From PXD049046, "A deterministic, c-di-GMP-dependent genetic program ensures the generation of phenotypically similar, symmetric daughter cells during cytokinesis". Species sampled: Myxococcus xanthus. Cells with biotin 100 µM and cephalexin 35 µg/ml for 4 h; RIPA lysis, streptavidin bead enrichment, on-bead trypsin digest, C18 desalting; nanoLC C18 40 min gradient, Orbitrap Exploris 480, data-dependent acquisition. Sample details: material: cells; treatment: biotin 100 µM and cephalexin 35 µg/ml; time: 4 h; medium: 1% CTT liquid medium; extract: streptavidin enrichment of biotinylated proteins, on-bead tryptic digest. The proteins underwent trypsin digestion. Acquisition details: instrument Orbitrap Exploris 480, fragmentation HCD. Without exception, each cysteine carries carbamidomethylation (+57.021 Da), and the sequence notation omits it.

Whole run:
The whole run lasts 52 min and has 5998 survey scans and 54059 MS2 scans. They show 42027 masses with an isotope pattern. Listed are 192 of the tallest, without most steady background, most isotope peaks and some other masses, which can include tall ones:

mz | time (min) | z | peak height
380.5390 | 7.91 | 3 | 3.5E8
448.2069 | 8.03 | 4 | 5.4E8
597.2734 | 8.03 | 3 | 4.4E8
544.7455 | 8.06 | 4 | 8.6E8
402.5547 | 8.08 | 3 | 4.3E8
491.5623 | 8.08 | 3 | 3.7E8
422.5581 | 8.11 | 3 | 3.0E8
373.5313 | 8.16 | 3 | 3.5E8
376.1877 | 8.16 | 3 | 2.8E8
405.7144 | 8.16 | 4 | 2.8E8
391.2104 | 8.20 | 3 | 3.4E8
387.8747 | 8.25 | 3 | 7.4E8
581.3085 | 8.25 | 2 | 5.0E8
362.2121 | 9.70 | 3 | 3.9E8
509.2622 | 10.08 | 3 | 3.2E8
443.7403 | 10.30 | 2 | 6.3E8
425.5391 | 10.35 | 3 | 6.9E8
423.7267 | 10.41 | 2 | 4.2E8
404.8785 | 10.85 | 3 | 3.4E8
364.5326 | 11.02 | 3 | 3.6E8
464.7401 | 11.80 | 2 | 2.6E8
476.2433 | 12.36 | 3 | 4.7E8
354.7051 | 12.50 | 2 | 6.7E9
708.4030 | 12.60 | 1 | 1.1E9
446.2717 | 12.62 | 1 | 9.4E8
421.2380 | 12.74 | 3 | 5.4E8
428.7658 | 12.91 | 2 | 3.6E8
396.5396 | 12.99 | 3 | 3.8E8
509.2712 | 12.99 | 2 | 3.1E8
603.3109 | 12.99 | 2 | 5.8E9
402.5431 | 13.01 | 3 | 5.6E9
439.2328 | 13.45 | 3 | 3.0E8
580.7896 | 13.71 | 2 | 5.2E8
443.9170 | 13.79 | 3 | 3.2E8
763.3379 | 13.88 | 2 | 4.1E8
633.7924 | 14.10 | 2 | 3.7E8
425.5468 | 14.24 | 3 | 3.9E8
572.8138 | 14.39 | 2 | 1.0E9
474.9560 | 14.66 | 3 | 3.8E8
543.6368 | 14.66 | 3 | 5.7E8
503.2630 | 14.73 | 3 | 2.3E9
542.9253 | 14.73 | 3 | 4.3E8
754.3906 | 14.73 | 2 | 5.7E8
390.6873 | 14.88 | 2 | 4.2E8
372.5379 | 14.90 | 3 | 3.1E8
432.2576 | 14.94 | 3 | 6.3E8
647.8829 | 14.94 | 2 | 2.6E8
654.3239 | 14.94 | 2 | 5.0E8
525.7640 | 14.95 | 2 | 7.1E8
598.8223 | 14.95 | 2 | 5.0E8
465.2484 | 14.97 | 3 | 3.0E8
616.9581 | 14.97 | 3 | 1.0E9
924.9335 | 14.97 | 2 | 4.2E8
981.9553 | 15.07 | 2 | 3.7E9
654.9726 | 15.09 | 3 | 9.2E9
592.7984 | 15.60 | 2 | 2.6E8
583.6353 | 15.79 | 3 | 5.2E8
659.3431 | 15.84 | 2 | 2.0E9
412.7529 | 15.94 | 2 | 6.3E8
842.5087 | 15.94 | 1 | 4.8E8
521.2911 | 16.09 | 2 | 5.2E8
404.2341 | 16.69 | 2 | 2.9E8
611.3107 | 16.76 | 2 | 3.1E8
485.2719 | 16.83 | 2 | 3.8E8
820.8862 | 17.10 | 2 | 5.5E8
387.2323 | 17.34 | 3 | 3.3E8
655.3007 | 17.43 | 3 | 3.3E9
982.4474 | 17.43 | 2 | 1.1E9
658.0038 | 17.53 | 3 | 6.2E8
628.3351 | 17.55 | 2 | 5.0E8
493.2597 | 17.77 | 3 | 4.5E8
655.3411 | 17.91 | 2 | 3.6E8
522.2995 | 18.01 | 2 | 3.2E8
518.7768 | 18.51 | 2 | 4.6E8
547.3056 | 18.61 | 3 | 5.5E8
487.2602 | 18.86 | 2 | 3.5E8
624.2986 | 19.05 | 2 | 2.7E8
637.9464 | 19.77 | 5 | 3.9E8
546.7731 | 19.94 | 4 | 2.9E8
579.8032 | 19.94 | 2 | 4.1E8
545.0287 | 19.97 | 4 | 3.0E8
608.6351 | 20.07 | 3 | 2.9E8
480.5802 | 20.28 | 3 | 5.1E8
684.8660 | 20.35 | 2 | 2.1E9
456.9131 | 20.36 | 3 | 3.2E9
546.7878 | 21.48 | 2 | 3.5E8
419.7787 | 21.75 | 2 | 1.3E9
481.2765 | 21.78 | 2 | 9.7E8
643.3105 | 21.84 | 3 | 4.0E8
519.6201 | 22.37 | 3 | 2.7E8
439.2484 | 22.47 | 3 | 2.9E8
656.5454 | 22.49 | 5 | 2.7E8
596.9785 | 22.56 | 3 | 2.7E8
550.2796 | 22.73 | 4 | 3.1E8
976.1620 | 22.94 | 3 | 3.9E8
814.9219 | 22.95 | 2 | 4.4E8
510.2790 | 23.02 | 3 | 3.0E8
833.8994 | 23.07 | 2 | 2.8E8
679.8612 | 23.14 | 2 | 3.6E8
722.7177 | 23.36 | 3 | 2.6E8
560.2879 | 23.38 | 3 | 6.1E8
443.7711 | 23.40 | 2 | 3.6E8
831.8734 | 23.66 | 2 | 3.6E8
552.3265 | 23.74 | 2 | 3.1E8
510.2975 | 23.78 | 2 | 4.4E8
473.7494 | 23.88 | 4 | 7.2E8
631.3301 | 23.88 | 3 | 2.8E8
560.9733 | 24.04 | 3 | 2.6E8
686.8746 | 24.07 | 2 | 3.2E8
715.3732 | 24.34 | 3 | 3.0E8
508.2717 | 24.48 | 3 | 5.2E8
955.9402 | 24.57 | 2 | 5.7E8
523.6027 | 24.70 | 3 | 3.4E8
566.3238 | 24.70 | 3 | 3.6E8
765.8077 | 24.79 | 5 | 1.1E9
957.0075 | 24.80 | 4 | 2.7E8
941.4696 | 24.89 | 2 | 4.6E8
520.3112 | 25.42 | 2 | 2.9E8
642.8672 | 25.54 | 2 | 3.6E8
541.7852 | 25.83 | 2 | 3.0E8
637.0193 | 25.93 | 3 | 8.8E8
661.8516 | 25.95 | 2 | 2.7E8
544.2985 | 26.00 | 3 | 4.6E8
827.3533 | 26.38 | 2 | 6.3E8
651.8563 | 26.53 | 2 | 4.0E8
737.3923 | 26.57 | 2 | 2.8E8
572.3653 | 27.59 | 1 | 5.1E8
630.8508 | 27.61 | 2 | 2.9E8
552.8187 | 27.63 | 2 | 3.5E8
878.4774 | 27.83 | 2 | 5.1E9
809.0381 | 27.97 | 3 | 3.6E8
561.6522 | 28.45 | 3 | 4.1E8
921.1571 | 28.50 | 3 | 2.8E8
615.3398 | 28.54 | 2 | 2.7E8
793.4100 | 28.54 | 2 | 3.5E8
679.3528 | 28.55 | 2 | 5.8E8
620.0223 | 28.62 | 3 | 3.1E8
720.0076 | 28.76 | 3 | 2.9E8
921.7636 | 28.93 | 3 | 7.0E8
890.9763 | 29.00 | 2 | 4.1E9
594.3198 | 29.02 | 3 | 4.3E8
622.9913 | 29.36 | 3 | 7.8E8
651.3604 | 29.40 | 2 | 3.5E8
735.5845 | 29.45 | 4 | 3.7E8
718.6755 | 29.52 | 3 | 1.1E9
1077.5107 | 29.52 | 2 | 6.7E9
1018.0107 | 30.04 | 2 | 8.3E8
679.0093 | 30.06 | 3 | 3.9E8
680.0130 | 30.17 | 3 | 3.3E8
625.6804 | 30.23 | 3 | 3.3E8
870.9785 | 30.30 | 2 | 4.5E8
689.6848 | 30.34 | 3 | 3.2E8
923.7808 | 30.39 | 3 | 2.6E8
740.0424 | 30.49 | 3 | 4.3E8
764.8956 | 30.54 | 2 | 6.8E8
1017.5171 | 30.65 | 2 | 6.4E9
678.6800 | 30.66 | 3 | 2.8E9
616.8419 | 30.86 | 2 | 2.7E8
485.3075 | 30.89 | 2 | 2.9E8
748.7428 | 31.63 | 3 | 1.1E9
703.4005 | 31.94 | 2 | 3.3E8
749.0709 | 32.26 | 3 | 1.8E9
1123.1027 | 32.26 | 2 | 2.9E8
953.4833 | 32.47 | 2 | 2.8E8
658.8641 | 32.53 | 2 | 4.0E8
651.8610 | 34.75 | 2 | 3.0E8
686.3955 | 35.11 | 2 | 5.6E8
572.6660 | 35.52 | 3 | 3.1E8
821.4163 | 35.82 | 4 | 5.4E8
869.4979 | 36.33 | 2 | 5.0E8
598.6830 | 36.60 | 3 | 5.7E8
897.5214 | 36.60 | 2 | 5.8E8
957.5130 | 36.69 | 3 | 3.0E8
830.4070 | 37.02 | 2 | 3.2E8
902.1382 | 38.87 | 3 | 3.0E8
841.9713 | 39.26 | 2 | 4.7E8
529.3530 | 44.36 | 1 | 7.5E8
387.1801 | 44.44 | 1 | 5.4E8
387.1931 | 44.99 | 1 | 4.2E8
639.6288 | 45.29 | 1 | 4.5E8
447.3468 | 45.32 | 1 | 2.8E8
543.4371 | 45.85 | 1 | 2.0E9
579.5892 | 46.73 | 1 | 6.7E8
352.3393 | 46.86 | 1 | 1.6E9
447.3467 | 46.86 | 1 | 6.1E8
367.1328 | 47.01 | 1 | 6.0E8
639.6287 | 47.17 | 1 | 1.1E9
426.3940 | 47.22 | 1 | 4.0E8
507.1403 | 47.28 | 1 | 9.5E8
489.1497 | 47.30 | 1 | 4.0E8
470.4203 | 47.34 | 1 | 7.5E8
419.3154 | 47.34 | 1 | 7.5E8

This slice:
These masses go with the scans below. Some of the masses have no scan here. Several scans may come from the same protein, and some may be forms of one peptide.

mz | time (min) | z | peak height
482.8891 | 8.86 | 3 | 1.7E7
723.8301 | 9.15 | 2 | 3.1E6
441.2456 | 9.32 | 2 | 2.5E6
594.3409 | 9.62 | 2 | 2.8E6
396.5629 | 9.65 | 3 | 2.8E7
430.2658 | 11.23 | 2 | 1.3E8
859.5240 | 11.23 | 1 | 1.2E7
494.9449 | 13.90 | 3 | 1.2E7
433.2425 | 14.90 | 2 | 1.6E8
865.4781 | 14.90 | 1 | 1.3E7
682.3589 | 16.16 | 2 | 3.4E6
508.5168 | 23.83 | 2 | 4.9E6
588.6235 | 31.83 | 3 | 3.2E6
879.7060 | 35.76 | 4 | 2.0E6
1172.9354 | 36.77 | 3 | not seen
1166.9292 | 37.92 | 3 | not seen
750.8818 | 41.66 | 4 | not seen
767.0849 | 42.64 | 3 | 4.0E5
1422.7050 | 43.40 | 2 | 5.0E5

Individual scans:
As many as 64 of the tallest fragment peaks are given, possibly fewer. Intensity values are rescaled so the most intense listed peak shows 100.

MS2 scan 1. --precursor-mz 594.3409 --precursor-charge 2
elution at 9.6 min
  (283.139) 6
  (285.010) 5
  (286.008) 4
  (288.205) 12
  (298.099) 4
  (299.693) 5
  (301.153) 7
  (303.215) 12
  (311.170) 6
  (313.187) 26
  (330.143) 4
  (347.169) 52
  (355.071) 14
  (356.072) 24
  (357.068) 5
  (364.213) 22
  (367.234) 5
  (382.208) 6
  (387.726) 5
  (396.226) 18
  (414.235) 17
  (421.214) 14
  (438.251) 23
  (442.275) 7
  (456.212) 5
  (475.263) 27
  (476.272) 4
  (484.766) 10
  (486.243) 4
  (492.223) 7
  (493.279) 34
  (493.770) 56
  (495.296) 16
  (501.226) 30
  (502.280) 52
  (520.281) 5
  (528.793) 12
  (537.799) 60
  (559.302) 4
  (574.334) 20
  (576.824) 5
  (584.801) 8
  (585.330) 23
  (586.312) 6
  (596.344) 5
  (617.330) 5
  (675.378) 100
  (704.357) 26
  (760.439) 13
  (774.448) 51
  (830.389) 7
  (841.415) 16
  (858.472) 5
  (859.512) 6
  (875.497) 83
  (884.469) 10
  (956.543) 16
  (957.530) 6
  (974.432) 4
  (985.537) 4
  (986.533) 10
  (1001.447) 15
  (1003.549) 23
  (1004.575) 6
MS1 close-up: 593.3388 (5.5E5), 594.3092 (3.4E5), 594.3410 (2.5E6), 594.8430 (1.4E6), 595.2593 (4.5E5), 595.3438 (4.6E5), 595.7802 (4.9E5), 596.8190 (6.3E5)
Possible sequences:
* LAQTVTVKN[Deamidated]GR, probability 0.98
Source protein: Aconitate hydratase (acnA, Q1DCK3)
Assigned peaks:
675.378 → y6
875.497 → y8
537.799 → y10++
493.770 → y9-NH3++
347.169 → y3
502.280 → y9++
774.448 → y7
493.279 → y9-H2O++
475.263 → y4
313.187 → b3
1003.549 → y9
585.330 → precursor-H2O++
438.251 → y8++
574.334 → y5
396.226 → b4-H2O
414.235 → b4
495.296 → b5-H2O
956.543 → b9
528.793 → y10-H2O++
986.533 → y9-NH3
301.153 → int AQT
283.139 → int AQT-H2O
596.344 → b6-H2O
387.726 → y7++
858.472 → y8-NH3
985.537 → y9-H2O
330.143 → y3-NH3

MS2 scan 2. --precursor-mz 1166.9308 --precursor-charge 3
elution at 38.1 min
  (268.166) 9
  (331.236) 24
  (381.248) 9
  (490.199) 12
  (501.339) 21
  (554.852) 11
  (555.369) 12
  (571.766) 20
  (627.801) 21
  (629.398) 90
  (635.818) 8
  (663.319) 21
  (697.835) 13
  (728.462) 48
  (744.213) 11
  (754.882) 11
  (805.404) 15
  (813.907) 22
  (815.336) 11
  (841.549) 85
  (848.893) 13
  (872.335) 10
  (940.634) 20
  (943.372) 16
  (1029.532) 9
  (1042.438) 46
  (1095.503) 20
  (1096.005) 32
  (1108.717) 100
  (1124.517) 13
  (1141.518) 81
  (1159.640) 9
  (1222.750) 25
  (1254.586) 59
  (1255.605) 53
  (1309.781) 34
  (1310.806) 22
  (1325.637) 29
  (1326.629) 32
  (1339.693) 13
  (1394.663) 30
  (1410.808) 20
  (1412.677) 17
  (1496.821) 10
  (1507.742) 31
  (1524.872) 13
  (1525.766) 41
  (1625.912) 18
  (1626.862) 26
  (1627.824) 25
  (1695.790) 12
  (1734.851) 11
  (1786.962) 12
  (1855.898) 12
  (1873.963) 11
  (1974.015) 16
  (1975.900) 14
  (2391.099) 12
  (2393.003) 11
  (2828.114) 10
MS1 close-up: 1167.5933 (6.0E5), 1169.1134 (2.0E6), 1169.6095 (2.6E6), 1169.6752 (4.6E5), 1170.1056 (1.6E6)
Possible sequences:
* [Gln->pyro-Glu]-QSYQMGHGAVVIASITSCTNTSNPAVLVGAGILAK, probability 0.99
Source protein: Aconitate hydratase (acnA, Q1DCK3)
Assigned peaks:
1108.717 → y12
629.398 → y7
841.549 → y9
1141.518 → b11
1254.586 → b12
728.462 → y8
1042.438 → b10
1525.766 → b15
1309.781 → y14
1096.005 → b21++ 13C
1507.742 → b15-H2O
1394.663 → b14-H2O
1325.637 → b13
1222.750 → y13
331.236 → y3
813.907 → b16++
501.339 → y5
627.801 → b12++
663.319 → b13++
1410.808 → y15
1095.503 → b21++
940.634 → y10
1625.912 → y17
1412.677 → b14
1974.015 → y20
943.372 → b9
697.835 → b14-H2O++
1524.872 → y16
848.893 → b17-NH3++
490.199 → b4
1695.790 → b17-H2O
2391.099 → b23
554.852 → y12++
872.335 → b8
268.166 → int PAV
381.248 → int PAVL

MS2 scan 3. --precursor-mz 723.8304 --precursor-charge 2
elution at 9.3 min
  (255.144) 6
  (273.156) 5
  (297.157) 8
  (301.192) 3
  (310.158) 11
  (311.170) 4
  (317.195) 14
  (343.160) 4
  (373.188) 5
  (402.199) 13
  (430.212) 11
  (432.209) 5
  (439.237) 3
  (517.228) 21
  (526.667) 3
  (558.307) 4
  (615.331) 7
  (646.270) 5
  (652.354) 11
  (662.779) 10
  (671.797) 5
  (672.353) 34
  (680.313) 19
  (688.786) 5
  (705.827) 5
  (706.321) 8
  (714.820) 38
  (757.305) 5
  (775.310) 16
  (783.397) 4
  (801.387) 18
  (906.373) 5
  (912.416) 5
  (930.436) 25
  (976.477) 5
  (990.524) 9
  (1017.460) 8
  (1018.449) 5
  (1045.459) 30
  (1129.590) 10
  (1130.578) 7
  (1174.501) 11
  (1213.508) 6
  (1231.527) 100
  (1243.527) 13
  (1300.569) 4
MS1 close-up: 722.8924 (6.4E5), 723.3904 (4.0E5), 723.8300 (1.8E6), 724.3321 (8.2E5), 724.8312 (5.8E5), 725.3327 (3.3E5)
Possible sequences:
* SKGEDEEGGK[Biotin]GK, probability 0.85
Source protein: Aconitate hydratase (acnA, Q1DCK3)
Assigned peaks:
1231.527 → y10
714.820 → precursor-H2O++
672.353 → y5
1045.459 → y8
930.436 → y7
517.228 → b5
680.313 → y11++
801.387 → y6
775.310 → b7
402.199 → b4
1243.527 → b10
1174.501 → y9
615.331 → y4
1213.508 → y10-H2O
255.144 → b3-H2O
273.156 → b3
912.416 → y7-H2O
671.797 → y11-NH3++
646.270 → b6
757.305 → b7-H2O
1300.569 → b11
558.307 → y3

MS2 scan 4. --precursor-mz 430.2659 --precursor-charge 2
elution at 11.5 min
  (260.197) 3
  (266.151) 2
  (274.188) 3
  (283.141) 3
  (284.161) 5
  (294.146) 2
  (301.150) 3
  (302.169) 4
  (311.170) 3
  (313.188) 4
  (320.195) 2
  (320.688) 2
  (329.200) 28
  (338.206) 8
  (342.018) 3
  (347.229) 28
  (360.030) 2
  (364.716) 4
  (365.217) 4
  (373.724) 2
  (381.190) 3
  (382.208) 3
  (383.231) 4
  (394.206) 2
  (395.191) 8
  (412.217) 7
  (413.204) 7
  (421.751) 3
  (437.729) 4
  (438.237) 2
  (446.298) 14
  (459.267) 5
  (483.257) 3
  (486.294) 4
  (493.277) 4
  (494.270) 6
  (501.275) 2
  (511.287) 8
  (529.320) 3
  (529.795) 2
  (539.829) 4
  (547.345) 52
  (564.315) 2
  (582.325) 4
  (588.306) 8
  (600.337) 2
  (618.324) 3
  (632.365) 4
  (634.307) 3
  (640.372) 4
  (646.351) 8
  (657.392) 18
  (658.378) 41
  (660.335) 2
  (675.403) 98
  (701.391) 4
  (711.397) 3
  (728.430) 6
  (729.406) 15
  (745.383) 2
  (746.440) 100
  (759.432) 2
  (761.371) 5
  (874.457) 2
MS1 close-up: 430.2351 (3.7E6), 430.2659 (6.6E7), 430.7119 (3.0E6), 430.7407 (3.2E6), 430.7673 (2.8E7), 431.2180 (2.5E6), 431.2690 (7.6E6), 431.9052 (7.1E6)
Relative to scan 1, the neutral mass is about 328.15 Da lighter. The peaks in common include scan 1's b3. Shifted by that mass, divided by the ion's charge: that scan's y6 to 347.229 (y3 here), y7 to 446.298 (y4 here), y8 to 547.345 (y5 here), y9 to 675.403 (y6 here), y9++ to 338.206 (y6++ here).
Possible sequences:
* LAQTVTVK, probability 0.99
Source protein: Aconitate hydratase (acnA, Q1DCK3)
Assigned peaks:
746.440 → y7
675.403 → y6
547.345 → y5
658.378 → y6-NH3
347.229 → y3
329.200 → y6-H2O++
657.392 → y6-H2O
446.298 → y4
338.206 → y6++
728.430 → y7-H2O
284.161 → int TVT-H2O
313.188 → b3
302.169 → int TVT
364.716 → y7-H2O++
301.150 → int AQT
283.141 → int AQT-H2O
421.751 → precursor-NH3++
373.724 → y7++

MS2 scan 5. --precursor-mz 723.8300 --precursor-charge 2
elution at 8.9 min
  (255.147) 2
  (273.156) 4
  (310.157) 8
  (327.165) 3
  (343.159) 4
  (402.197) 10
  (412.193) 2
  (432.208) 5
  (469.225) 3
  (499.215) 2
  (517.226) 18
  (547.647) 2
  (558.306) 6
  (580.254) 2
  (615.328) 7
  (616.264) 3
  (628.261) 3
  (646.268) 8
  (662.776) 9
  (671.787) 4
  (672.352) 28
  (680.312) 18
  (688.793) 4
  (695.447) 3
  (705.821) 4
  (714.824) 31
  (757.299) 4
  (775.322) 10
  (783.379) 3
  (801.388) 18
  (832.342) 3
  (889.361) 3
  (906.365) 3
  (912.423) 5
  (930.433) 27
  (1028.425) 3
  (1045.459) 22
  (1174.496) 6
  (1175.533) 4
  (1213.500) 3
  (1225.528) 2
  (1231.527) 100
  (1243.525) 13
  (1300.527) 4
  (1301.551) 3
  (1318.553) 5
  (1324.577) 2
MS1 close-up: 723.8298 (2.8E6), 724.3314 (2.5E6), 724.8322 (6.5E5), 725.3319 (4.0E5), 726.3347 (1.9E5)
The same precursor as scan 3 and at about the same time. The peaks in common include that scan's y4, y5, y6, y7, y8, y9, y10 and y11++.
Possible sequences:
* SKGEDEEGGK[Biotin]GK, probability 0.90
Source protein: Aconitate hydratase (acnA, Q1DCK3)
Assigned peaks:
1231.527 → y10
714.824 → precursor-H2O++
672.352 → y5
930.433 → y7
1045.459 → y8
517.226 → b5
801.388 → y6
680.312 → y11++
1243.525 → b10
402.197 → b4
646.268 → b6
615.328 → y4
1174.496 → y9
558.306 → y3
912.423 → y7-H2O
1300.527 → b11
757.299 → b7-H2O
273.156 → b3
889.361 → b9
1213.500 → y10-H2O
616.264 → y10++
469.225 → int GGK[Biotin]
628.261 → b6-H2O
832.342 → b8
783.379 → y6-H2O
1028.425 → y8-NH3
1225.528 → b10-H2O
499.215 → b5-H2O
255.147 → b3-H2O

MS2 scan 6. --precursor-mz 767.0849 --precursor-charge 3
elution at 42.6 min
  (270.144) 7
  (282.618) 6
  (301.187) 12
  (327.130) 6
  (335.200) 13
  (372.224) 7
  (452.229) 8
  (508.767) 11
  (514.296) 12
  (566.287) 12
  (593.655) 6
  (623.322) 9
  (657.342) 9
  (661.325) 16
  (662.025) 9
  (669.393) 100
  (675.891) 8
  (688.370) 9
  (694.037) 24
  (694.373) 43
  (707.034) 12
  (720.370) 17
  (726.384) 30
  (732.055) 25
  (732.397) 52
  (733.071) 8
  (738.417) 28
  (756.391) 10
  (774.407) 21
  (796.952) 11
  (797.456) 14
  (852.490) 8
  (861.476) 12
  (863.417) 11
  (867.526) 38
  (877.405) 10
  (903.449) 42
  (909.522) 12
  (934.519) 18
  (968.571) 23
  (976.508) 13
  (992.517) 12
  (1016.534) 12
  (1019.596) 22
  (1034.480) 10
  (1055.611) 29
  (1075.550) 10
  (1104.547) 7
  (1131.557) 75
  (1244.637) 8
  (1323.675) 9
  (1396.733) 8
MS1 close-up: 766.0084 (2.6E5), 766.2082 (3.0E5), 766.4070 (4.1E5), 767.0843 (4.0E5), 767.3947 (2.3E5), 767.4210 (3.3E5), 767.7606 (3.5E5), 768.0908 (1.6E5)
Possible sequences:
* PIFSDTLELDLSTVVPSLAGPK, probability 0.50
* PLFSDTLELDLSTVVPSLAGPK, probability 0.50
Source protein: Aconitate hydratase (acnA, Q1DCK3)
Assigned peaks for the first candidate:
669.393 → y7
1131.557 → b10
903.449 → b8
867.526 → y9
1055.611 → y11
968.571 → y10
774.407 → b7
661.325 → b6
335.200 → y7++
1016.534 → b9
861.476 → y17-H2O++
301.187 → y3
756.391 → b7-H2O
1244.637 → b11
372.224 → y4

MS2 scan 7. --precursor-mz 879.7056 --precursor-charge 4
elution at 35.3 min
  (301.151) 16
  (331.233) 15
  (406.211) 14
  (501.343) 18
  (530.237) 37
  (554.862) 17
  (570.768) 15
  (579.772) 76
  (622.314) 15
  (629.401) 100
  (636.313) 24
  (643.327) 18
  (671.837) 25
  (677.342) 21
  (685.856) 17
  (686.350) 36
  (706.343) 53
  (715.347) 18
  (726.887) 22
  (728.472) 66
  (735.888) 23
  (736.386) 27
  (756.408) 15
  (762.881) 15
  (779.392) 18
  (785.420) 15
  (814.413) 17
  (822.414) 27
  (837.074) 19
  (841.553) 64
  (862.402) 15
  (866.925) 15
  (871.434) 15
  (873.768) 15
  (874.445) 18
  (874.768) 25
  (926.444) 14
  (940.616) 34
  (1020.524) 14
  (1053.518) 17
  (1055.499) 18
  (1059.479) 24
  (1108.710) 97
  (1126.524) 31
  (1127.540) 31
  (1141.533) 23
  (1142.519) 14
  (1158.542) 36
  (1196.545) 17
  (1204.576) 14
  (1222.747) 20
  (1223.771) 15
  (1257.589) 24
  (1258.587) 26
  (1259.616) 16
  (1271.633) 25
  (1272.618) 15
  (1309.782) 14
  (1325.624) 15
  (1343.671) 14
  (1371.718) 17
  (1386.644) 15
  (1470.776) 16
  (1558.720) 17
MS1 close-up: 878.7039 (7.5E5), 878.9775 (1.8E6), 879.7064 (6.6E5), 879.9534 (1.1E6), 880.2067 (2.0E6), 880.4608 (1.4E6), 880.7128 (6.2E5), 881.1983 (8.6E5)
Compared with scan 2, this peptide measures about 17.02 Da heavier. Shared peaks include that scan's y7, y8, y9, y10, y12, y12++, y13 and y14. Shifted by that mass, divided by the ion's charge: scan 2's b10 to 1059.479, b11 to 1158.542, b12 to 1271.633, b12++ to 636.313, b13++ to 671.837.
Possible sequences:
* QSYQMGHGAVVIASITSCTNTSNPAVLVGAGILAK, probability 0.90
Source protein: Aconitate hydratase (acnA, Q1DCK3)
Assigned peaks:
629.401 → y7
1108.710 → y12
579.772 → b11++
728.472 → y8
841.553 → y9
706.343 → b14-H2O++
530.237 → b10++
1158.542 → b11
940.616 → y10
822.414 → b16++
671.837 → b13++
1271.633 → b12
636.313 → b12++
1059.479 → b10
1222.747 → y13
715.347 → b14++
501.343 → y5
554.862 → y12++
331.233 → y3
1325.624 → b13-NH3
762.881 → b15-H2O++
570.768 → b11-H2O++
1204.576 → b23++
1309.782 → y14
Another precursor seems to contribute: TVTAQMAEFLEMCVK, 2+, precursor 879.42. Ions: y3 406.211, y7 926.444, y8 1055.499, y9 1126.524

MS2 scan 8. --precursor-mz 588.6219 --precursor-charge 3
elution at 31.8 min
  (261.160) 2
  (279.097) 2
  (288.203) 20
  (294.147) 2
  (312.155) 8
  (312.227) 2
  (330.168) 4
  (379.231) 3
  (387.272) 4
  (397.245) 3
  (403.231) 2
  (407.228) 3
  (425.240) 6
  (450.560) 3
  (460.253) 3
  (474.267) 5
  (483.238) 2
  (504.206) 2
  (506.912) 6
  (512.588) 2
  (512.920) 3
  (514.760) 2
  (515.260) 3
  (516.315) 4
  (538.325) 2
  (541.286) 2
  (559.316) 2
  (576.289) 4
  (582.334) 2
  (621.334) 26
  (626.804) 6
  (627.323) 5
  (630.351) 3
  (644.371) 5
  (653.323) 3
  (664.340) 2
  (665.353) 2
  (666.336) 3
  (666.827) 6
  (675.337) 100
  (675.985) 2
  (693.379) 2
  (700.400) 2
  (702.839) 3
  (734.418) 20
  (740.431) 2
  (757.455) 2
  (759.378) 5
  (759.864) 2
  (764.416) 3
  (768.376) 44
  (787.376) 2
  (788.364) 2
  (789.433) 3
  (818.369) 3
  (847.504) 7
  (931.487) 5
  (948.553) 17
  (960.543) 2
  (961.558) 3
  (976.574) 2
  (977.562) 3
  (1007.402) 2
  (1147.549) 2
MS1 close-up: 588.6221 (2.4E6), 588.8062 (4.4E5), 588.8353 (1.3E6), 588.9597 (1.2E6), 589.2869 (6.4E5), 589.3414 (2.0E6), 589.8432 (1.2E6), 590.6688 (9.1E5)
Possible sequences:
* DIWPTNEEIQEVIR plus a sodium ion in place of a proton (+21.982 Da), site not determined, probability 0.90
Source protein: Aconitate hydratase (acnA, Q1DCK3)
Assigned peaks:
675.337 → y11++
768.376 → y12++
288.203 → y2
626.804 → y10++
666.827 → y11-NH3++
759.378 → y12-H2O++
644.371 → y5
576.289 → y9++
387.272 → y3
516.315 → y4
666.336 → y11-H2O++
450.560 → y11+++
512.920 → y12+++ 13C
379.231 → y6++
1007.402 → b8
757.455 → y6
759.864 → y12-NH3++
512.588 → y12+++
740.431 → y6-NH3

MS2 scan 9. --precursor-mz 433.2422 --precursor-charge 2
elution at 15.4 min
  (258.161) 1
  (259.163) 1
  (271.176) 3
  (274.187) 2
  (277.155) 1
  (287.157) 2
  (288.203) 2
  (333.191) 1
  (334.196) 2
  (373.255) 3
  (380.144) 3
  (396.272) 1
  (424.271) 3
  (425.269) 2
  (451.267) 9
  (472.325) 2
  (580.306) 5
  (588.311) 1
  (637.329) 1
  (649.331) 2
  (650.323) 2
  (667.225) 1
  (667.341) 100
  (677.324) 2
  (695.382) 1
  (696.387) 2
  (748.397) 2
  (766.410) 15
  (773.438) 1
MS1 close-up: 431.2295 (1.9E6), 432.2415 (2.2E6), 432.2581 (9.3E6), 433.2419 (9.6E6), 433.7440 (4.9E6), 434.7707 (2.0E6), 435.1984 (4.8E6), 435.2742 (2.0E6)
Possible sequences:
* VVSEYLR, probability 0.99
Source protein: Aconitate hydratase (acnA, Q1DCK3)
Assigned peaks:
667.341 → y5
766.410 → y6
451.267 → y3
580.306 → y4
380.144 → int SEY
271.176 → y2-NH3
748.397 → y6-H2O
288.203 → y2
649.331 → y5-H2O
277.155 → int YL

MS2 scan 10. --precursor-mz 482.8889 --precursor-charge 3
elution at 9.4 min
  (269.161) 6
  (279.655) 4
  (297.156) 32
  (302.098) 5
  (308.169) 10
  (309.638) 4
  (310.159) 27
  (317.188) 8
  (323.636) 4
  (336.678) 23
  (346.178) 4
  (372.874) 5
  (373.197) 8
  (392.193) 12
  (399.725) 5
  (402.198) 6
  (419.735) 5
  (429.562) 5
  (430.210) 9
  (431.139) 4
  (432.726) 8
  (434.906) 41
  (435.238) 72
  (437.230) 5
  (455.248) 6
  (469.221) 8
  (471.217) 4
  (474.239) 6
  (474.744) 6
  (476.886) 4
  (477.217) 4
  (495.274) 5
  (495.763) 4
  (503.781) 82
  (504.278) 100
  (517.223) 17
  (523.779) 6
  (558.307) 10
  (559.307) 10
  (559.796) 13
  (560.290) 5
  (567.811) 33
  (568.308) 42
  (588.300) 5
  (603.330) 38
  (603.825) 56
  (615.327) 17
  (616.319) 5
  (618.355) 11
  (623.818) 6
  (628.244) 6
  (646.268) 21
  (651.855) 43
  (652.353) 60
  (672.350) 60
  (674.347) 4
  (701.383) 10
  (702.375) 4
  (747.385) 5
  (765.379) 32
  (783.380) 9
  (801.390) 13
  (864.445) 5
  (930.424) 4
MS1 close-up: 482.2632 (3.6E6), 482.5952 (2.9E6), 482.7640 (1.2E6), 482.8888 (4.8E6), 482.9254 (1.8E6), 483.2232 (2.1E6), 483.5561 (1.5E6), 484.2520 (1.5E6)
Same neutral mass and time as scan 3, whose b4, b5, b6, y3, y4, y5, y6 and y7 recur. So it is probably the same peptide, though this scan can't settle it alone.
Possible sequences: no reliable match

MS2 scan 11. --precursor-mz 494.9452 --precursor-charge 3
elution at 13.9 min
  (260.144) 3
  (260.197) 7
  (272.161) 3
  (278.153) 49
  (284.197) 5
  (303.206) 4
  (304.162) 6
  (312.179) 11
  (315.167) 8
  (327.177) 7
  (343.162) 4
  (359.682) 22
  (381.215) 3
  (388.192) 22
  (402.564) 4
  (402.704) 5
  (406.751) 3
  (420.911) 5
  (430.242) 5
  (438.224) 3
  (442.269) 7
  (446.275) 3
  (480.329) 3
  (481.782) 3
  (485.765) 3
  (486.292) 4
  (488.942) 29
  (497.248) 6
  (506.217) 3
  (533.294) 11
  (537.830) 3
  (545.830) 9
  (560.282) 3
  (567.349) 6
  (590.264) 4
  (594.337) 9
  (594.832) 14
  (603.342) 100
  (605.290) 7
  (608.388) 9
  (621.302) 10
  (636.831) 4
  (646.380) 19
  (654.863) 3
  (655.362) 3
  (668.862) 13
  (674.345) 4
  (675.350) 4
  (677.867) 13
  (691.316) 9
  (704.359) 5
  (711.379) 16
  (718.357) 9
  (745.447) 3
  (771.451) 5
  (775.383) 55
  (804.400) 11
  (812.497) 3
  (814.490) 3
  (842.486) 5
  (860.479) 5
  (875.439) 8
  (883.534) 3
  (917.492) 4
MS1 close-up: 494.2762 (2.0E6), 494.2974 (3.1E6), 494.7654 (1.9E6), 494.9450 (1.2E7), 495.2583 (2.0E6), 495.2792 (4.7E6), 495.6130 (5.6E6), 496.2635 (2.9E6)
Possible sequences:
* RPQDRVPLKDMK, probability 0.99
Source protein: Aconitate hydratase (acnA, Q1DCK3)
Assigned peaks:
603.342 → b10++
278.153 → y2
488.942 → precursor-H2O+++
594.832 → b10-NH3++
668.862 → b11++
545.830 → b9++
594.337 → b10-H2O++
327.177 → b5++
497.248 → b4
260.144 → y2-H2O
481.782 → b8++
655.362 → y11-H2O++ 13C
654.863 → y11-H2O++
Another precursor seems to contribute: AGDVITEVGK, 2+, precursor 494.77. Ions: y3 303.206, b4 343.162, y5 533.294, y6 646.380, y7 745.447, y8 860.479, y9 917.492

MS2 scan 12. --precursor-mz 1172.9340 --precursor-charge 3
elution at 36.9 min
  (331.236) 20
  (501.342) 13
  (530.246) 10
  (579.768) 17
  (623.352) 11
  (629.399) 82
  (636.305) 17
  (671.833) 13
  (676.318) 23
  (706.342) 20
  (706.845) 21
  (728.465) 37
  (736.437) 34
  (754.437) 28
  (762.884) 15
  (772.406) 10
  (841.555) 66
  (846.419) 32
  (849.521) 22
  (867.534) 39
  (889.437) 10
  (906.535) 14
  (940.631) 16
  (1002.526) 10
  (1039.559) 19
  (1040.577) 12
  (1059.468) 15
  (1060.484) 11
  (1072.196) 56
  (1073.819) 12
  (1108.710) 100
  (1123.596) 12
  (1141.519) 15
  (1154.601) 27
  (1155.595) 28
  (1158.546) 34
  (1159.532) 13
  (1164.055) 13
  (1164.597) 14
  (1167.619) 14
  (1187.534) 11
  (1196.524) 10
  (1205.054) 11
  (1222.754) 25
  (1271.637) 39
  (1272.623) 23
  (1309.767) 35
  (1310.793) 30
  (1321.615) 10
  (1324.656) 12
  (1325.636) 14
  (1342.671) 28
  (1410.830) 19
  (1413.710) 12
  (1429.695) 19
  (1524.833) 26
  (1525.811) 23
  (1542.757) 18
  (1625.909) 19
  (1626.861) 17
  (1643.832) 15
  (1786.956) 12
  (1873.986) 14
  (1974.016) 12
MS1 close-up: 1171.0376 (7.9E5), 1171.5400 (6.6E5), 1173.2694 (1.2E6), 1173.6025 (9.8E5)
Relative to scan 7, this peptide measures about 0.99 Da heavier. Shared peaks include that scan's y5, y7, y8, y9, y10, y12, y13 and y14. Shifted by that mass, divided by the ion's charge: that scan's b23++ to 1205.054.
Possible sequences:
* QSYQMGHGAVVIASITSCTN[Deamidated]TSNPAVLVGAGILAK, probability 0.90
Source protein: Aconitate hydratase (acnA, Q1DCK3)
Assigned peaks:
1108.710 → y12
629.399 → y7
841.555 → y9
1271.637 → b12
728.465 → y8
1309.767 → y14
1158.546 → b11
1342.671 → b13
754.437 → y16-H2O++
1222.754 → y13
706.845 → b14-NH3++
706.342 → b14-H2O++
331.236 → y3
1410.830 → y15
1429.695 → b14
1542.757 → b15
579.768 → b11++
636.305 → b12++
940.631 → y10
1643.832 → b16
1059.468 → b10
1141.519 → b11-NH3
762.884 → b15-H2O++
1873.986 → y19
1325.636 → b13-NH3
501.342 → y5
671.833 → b13++
1324.656 → b13-H2O
1123.596 → y23++
1786.956 → y18
1205.054 → b23++
1196.524 → b23-NH3++
530.246 → b10++

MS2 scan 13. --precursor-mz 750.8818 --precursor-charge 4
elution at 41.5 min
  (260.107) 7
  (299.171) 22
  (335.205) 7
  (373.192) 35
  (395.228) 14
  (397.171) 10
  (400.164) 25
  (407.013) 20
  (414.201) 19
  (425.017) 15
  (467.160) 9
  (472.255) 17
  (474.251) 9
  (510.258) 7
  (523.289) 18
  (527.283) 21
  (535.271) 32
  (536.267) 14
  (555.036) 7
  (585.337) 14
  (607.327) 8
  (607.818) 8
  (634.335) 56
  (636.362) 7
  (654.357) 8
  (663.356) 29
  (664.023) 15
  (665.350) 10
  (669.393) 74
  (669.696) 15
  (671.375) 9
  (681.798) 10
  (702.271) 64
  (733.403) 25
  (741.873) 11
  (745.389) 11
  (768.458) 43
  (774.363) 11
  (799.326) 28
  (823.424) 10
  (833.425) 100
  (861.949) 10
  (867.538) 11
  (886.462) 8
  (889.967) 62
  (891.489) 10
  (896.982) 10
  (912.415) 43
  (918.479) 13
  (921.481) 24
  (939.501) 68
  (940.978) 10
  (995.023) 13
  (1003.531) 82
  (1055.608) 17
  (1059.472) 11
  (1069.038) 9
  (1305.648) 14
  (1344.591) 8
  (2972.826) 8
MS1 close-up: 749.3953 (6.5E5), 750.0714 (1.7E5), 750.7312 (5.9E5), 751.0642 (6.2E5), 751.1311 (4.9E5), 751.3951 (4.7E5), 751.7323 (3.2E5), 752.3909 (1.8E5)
Possible sequences:
* RDDAEDPIFSDTLELDLSTVVPSLAGPK, probability 0.45
* RDDAEDPLFSDTLELDLSTVVPSLAGPK, probability 0.45
Source protein: Aconitate hydratase (acnA, Q1DCK3)
Assigned peaks for the first candidate:
669.393 → y7
702.271 → b6
912.415 → b8
768.458 → y8
799.326 → b7
400.164 → b7++
523.289 → int PSLAGP
1055.608 → y11
867.538 → y9
1059.472 → b9
681.798 → b12++
1344.591 → b12-H2O
335.205 → y7++

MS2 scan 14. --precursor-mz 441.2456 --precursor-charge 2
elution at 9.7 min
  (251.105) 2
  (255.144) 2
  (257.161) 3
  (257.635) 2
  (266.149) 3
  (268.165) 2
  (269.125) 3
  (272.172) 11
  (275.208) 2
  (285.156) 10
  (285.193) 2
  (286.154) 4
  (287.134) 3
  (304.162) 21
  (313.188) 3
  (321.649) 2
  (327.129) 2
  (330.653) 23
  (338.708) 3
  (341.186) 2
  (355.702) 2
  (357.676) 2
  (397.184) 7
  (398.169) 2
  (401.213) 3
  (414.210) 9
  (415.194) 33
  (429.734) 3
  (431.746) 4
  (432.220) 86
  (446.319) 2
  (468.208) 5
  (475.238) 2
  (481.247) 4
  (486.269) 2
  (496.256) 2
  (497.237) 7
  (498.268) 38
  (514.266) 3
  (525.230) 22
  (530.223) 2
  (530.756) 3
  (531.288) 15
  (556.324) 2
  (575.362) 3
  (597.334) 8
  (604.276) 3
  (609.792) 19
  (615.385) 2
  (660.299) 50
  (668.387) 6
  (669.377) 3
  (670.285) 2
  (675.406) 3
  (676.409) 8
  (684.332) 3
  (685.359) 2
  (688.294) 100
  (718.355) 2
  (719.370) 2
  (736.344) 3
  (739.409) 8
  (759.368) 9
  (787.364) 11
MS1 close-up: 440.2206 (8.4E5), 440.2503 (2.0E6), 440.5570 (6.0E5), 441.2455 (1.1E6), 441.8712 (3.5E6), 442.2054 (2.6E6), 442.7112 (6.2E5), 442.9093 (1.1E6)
Possible sequences:
* AAAAVPPER, probability 0.98
Source protein: Aconitate hydratase (acnA, Q1DCK3)
Assigned peaks:
498.268 → y4
304.162 → y2
285.156 → b4
597.334 → y5
739.409 → y7
286.154 → y2-H2O
257.161 → a4
401.213 → y3
287.134 → y2-NH3

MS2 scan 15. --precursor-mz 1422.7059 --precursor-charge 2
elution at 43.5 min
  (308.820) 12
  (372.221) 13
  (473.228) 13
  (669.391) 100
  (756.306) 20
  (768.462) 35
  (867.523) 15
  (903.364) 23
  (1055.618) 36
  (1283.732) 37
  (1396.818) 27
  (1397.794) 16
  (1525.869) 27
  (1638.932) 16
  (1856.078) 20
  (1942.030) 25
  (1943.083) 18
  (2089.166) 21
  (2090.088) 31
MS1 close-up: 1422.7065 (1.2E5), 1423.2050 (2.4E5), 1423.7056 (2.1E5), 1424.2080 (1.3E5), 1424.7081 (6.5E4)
Possible sequences:
* DDAEDPIFSDTLELDLSTVVPSLAGPK, probability 0.45
* DDAEDPLFSDTLELDLSTVVPSLAGPK, probability 0.45
Source protein: Aconitate hydratase (acnA, Q1DCK3)
Assigned peaks for the first candidate:
669.391 → y7
1283.732 → y13
1055.618 → y11
768.462 → y8
1396.818 → y14
1525.869 → y15
1942.030 → y19
903.364 → b8
756.306 → b7
1638.932 → y16
867.523 → y9
372.221 → y4

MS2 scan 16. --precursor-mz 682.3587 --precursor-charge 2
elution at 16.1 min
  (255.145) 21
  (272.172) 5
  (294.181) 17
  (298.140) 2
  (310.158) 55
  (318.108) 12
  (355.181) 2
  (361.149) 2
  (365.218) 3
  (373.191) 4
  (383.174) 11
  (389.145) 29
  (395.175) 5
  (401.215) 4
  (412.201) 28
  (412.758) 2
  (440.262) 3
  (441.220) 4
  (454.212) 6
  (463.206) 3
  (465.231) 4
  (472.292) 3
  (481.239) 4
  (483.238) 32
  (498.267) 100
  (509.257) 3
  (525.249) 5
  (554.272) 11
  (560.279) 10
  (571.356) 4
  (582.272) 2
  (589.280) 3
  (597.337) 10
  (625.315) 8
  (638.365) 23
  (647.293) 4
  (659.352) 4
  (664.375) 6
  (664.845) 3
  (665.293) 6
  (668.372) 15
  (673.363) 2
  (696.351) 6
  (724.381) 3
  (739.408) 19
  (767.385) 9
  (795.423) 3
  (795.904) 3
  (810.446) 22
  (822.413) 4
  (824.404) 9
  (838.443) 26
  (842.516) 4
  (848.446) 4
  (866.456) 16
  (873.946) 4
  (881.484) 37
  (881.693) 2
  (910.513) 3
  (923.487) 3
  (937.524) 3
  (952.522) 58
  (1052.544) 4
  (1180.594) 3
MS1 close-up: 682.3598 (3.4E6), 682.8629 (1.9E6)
Against scan 14, this peptide measures about 482.23 Da heavier. Shared peaks include that scan's y3, y4, y5 and y7. Moved by the same mass: scan 14's b4 to 767.385 (b7 here).
Possible sequences:
* GK[Biotin]AAAAAVPPER, probability 0.85
Source protein: Aconitate hydratase (acnA, Q1DCK3)
Assigned peaks:
498.267 → y4
952.522 → y10
881.484 → y9
483.238 → b3
412.201 → b2
810.446 → y8
739.408 → y7
294.181 → int VPP
866.456 → b8
668.372 → y6
554.272 → b4
597.337 → y5
767.385 → b7
625.315 → b5
696.351 → b6
395.175 → b2-NH3
481.239 → y4-NH3
465.231 → b3-H2O
401.215 → y3
848.446 → b8-H2O
365.218 → int AVPP

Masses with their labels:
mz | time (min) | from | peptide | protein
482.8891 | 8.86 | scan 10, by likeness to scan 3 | SKGEDEEGGK[Biotin]GK | acnA
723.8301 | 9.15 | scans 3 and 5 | SKGEDEEGGK[Biotin]GK | acnA
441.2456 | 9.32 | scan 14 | AAAAVPPER | acnA
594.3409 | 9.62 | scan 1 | LAQTVTVKN[Deamidated]GR | acnA
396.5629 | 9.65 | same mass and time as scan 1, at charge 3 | LAQTVTVKN[Deamidated]GR | acnA
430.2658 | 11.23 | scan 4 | LAQTVTVK | acnA
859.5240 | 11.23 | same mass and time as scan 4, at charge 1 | LAQTVTVK | acnA
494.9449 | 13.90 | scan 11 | RPQDRVPLKDMK | acnA
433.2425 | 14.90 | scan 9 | VVSEYLR | acnA
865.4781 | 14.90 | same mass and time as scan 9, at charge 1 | VVSEYLR | acnA
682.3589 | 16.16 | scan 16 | GK[Biotin]AAAAAVPPER | acnA
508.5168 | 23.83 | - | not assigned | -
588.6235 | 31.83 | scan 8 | DIWPTNEEIQEVIR with a sodium ion in place of a proton (+21.982 Da); the site is not settled | acnA
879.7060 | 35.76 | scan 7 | QSYQMGHGAVVIASITSCTNTSNPAVLVGAGILAK | acnA
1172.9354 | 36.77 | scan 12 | QSYQMGHGAVVIASITSCTN[Deamidated]TSNPAVLVGAGILAK | acnA
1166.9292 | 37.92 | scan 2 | [Gln->pyro-Glu]-QSYQMGHGAVVIASITSCTNTSNPAVLVGAGILAK | acnA
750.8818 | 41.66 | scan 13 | RDDAEDPIFSDTLELDLSTVVPSLAGPK (I or L uncertain) | acnA
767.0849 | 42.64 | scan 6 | PIFSDTLELDLSTVVPSLAGPK (I or L uncertain) | acnA
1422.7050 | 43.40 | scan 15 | DDAEDPIFSDTLELDLSTVVPSLAGPK (I or L uncertain) | acnA

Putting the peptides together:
- Scans 1, 2, 3, 4, 5, 6, 7, 8, 9, 11, 12, 13, 14, 15 and 16: 12 peptides of Aconitate hydratase (acnA, Q1DCK3). These scans cover residues 346-385, 401-468, 491-497 and 602-615 of its 909 residues.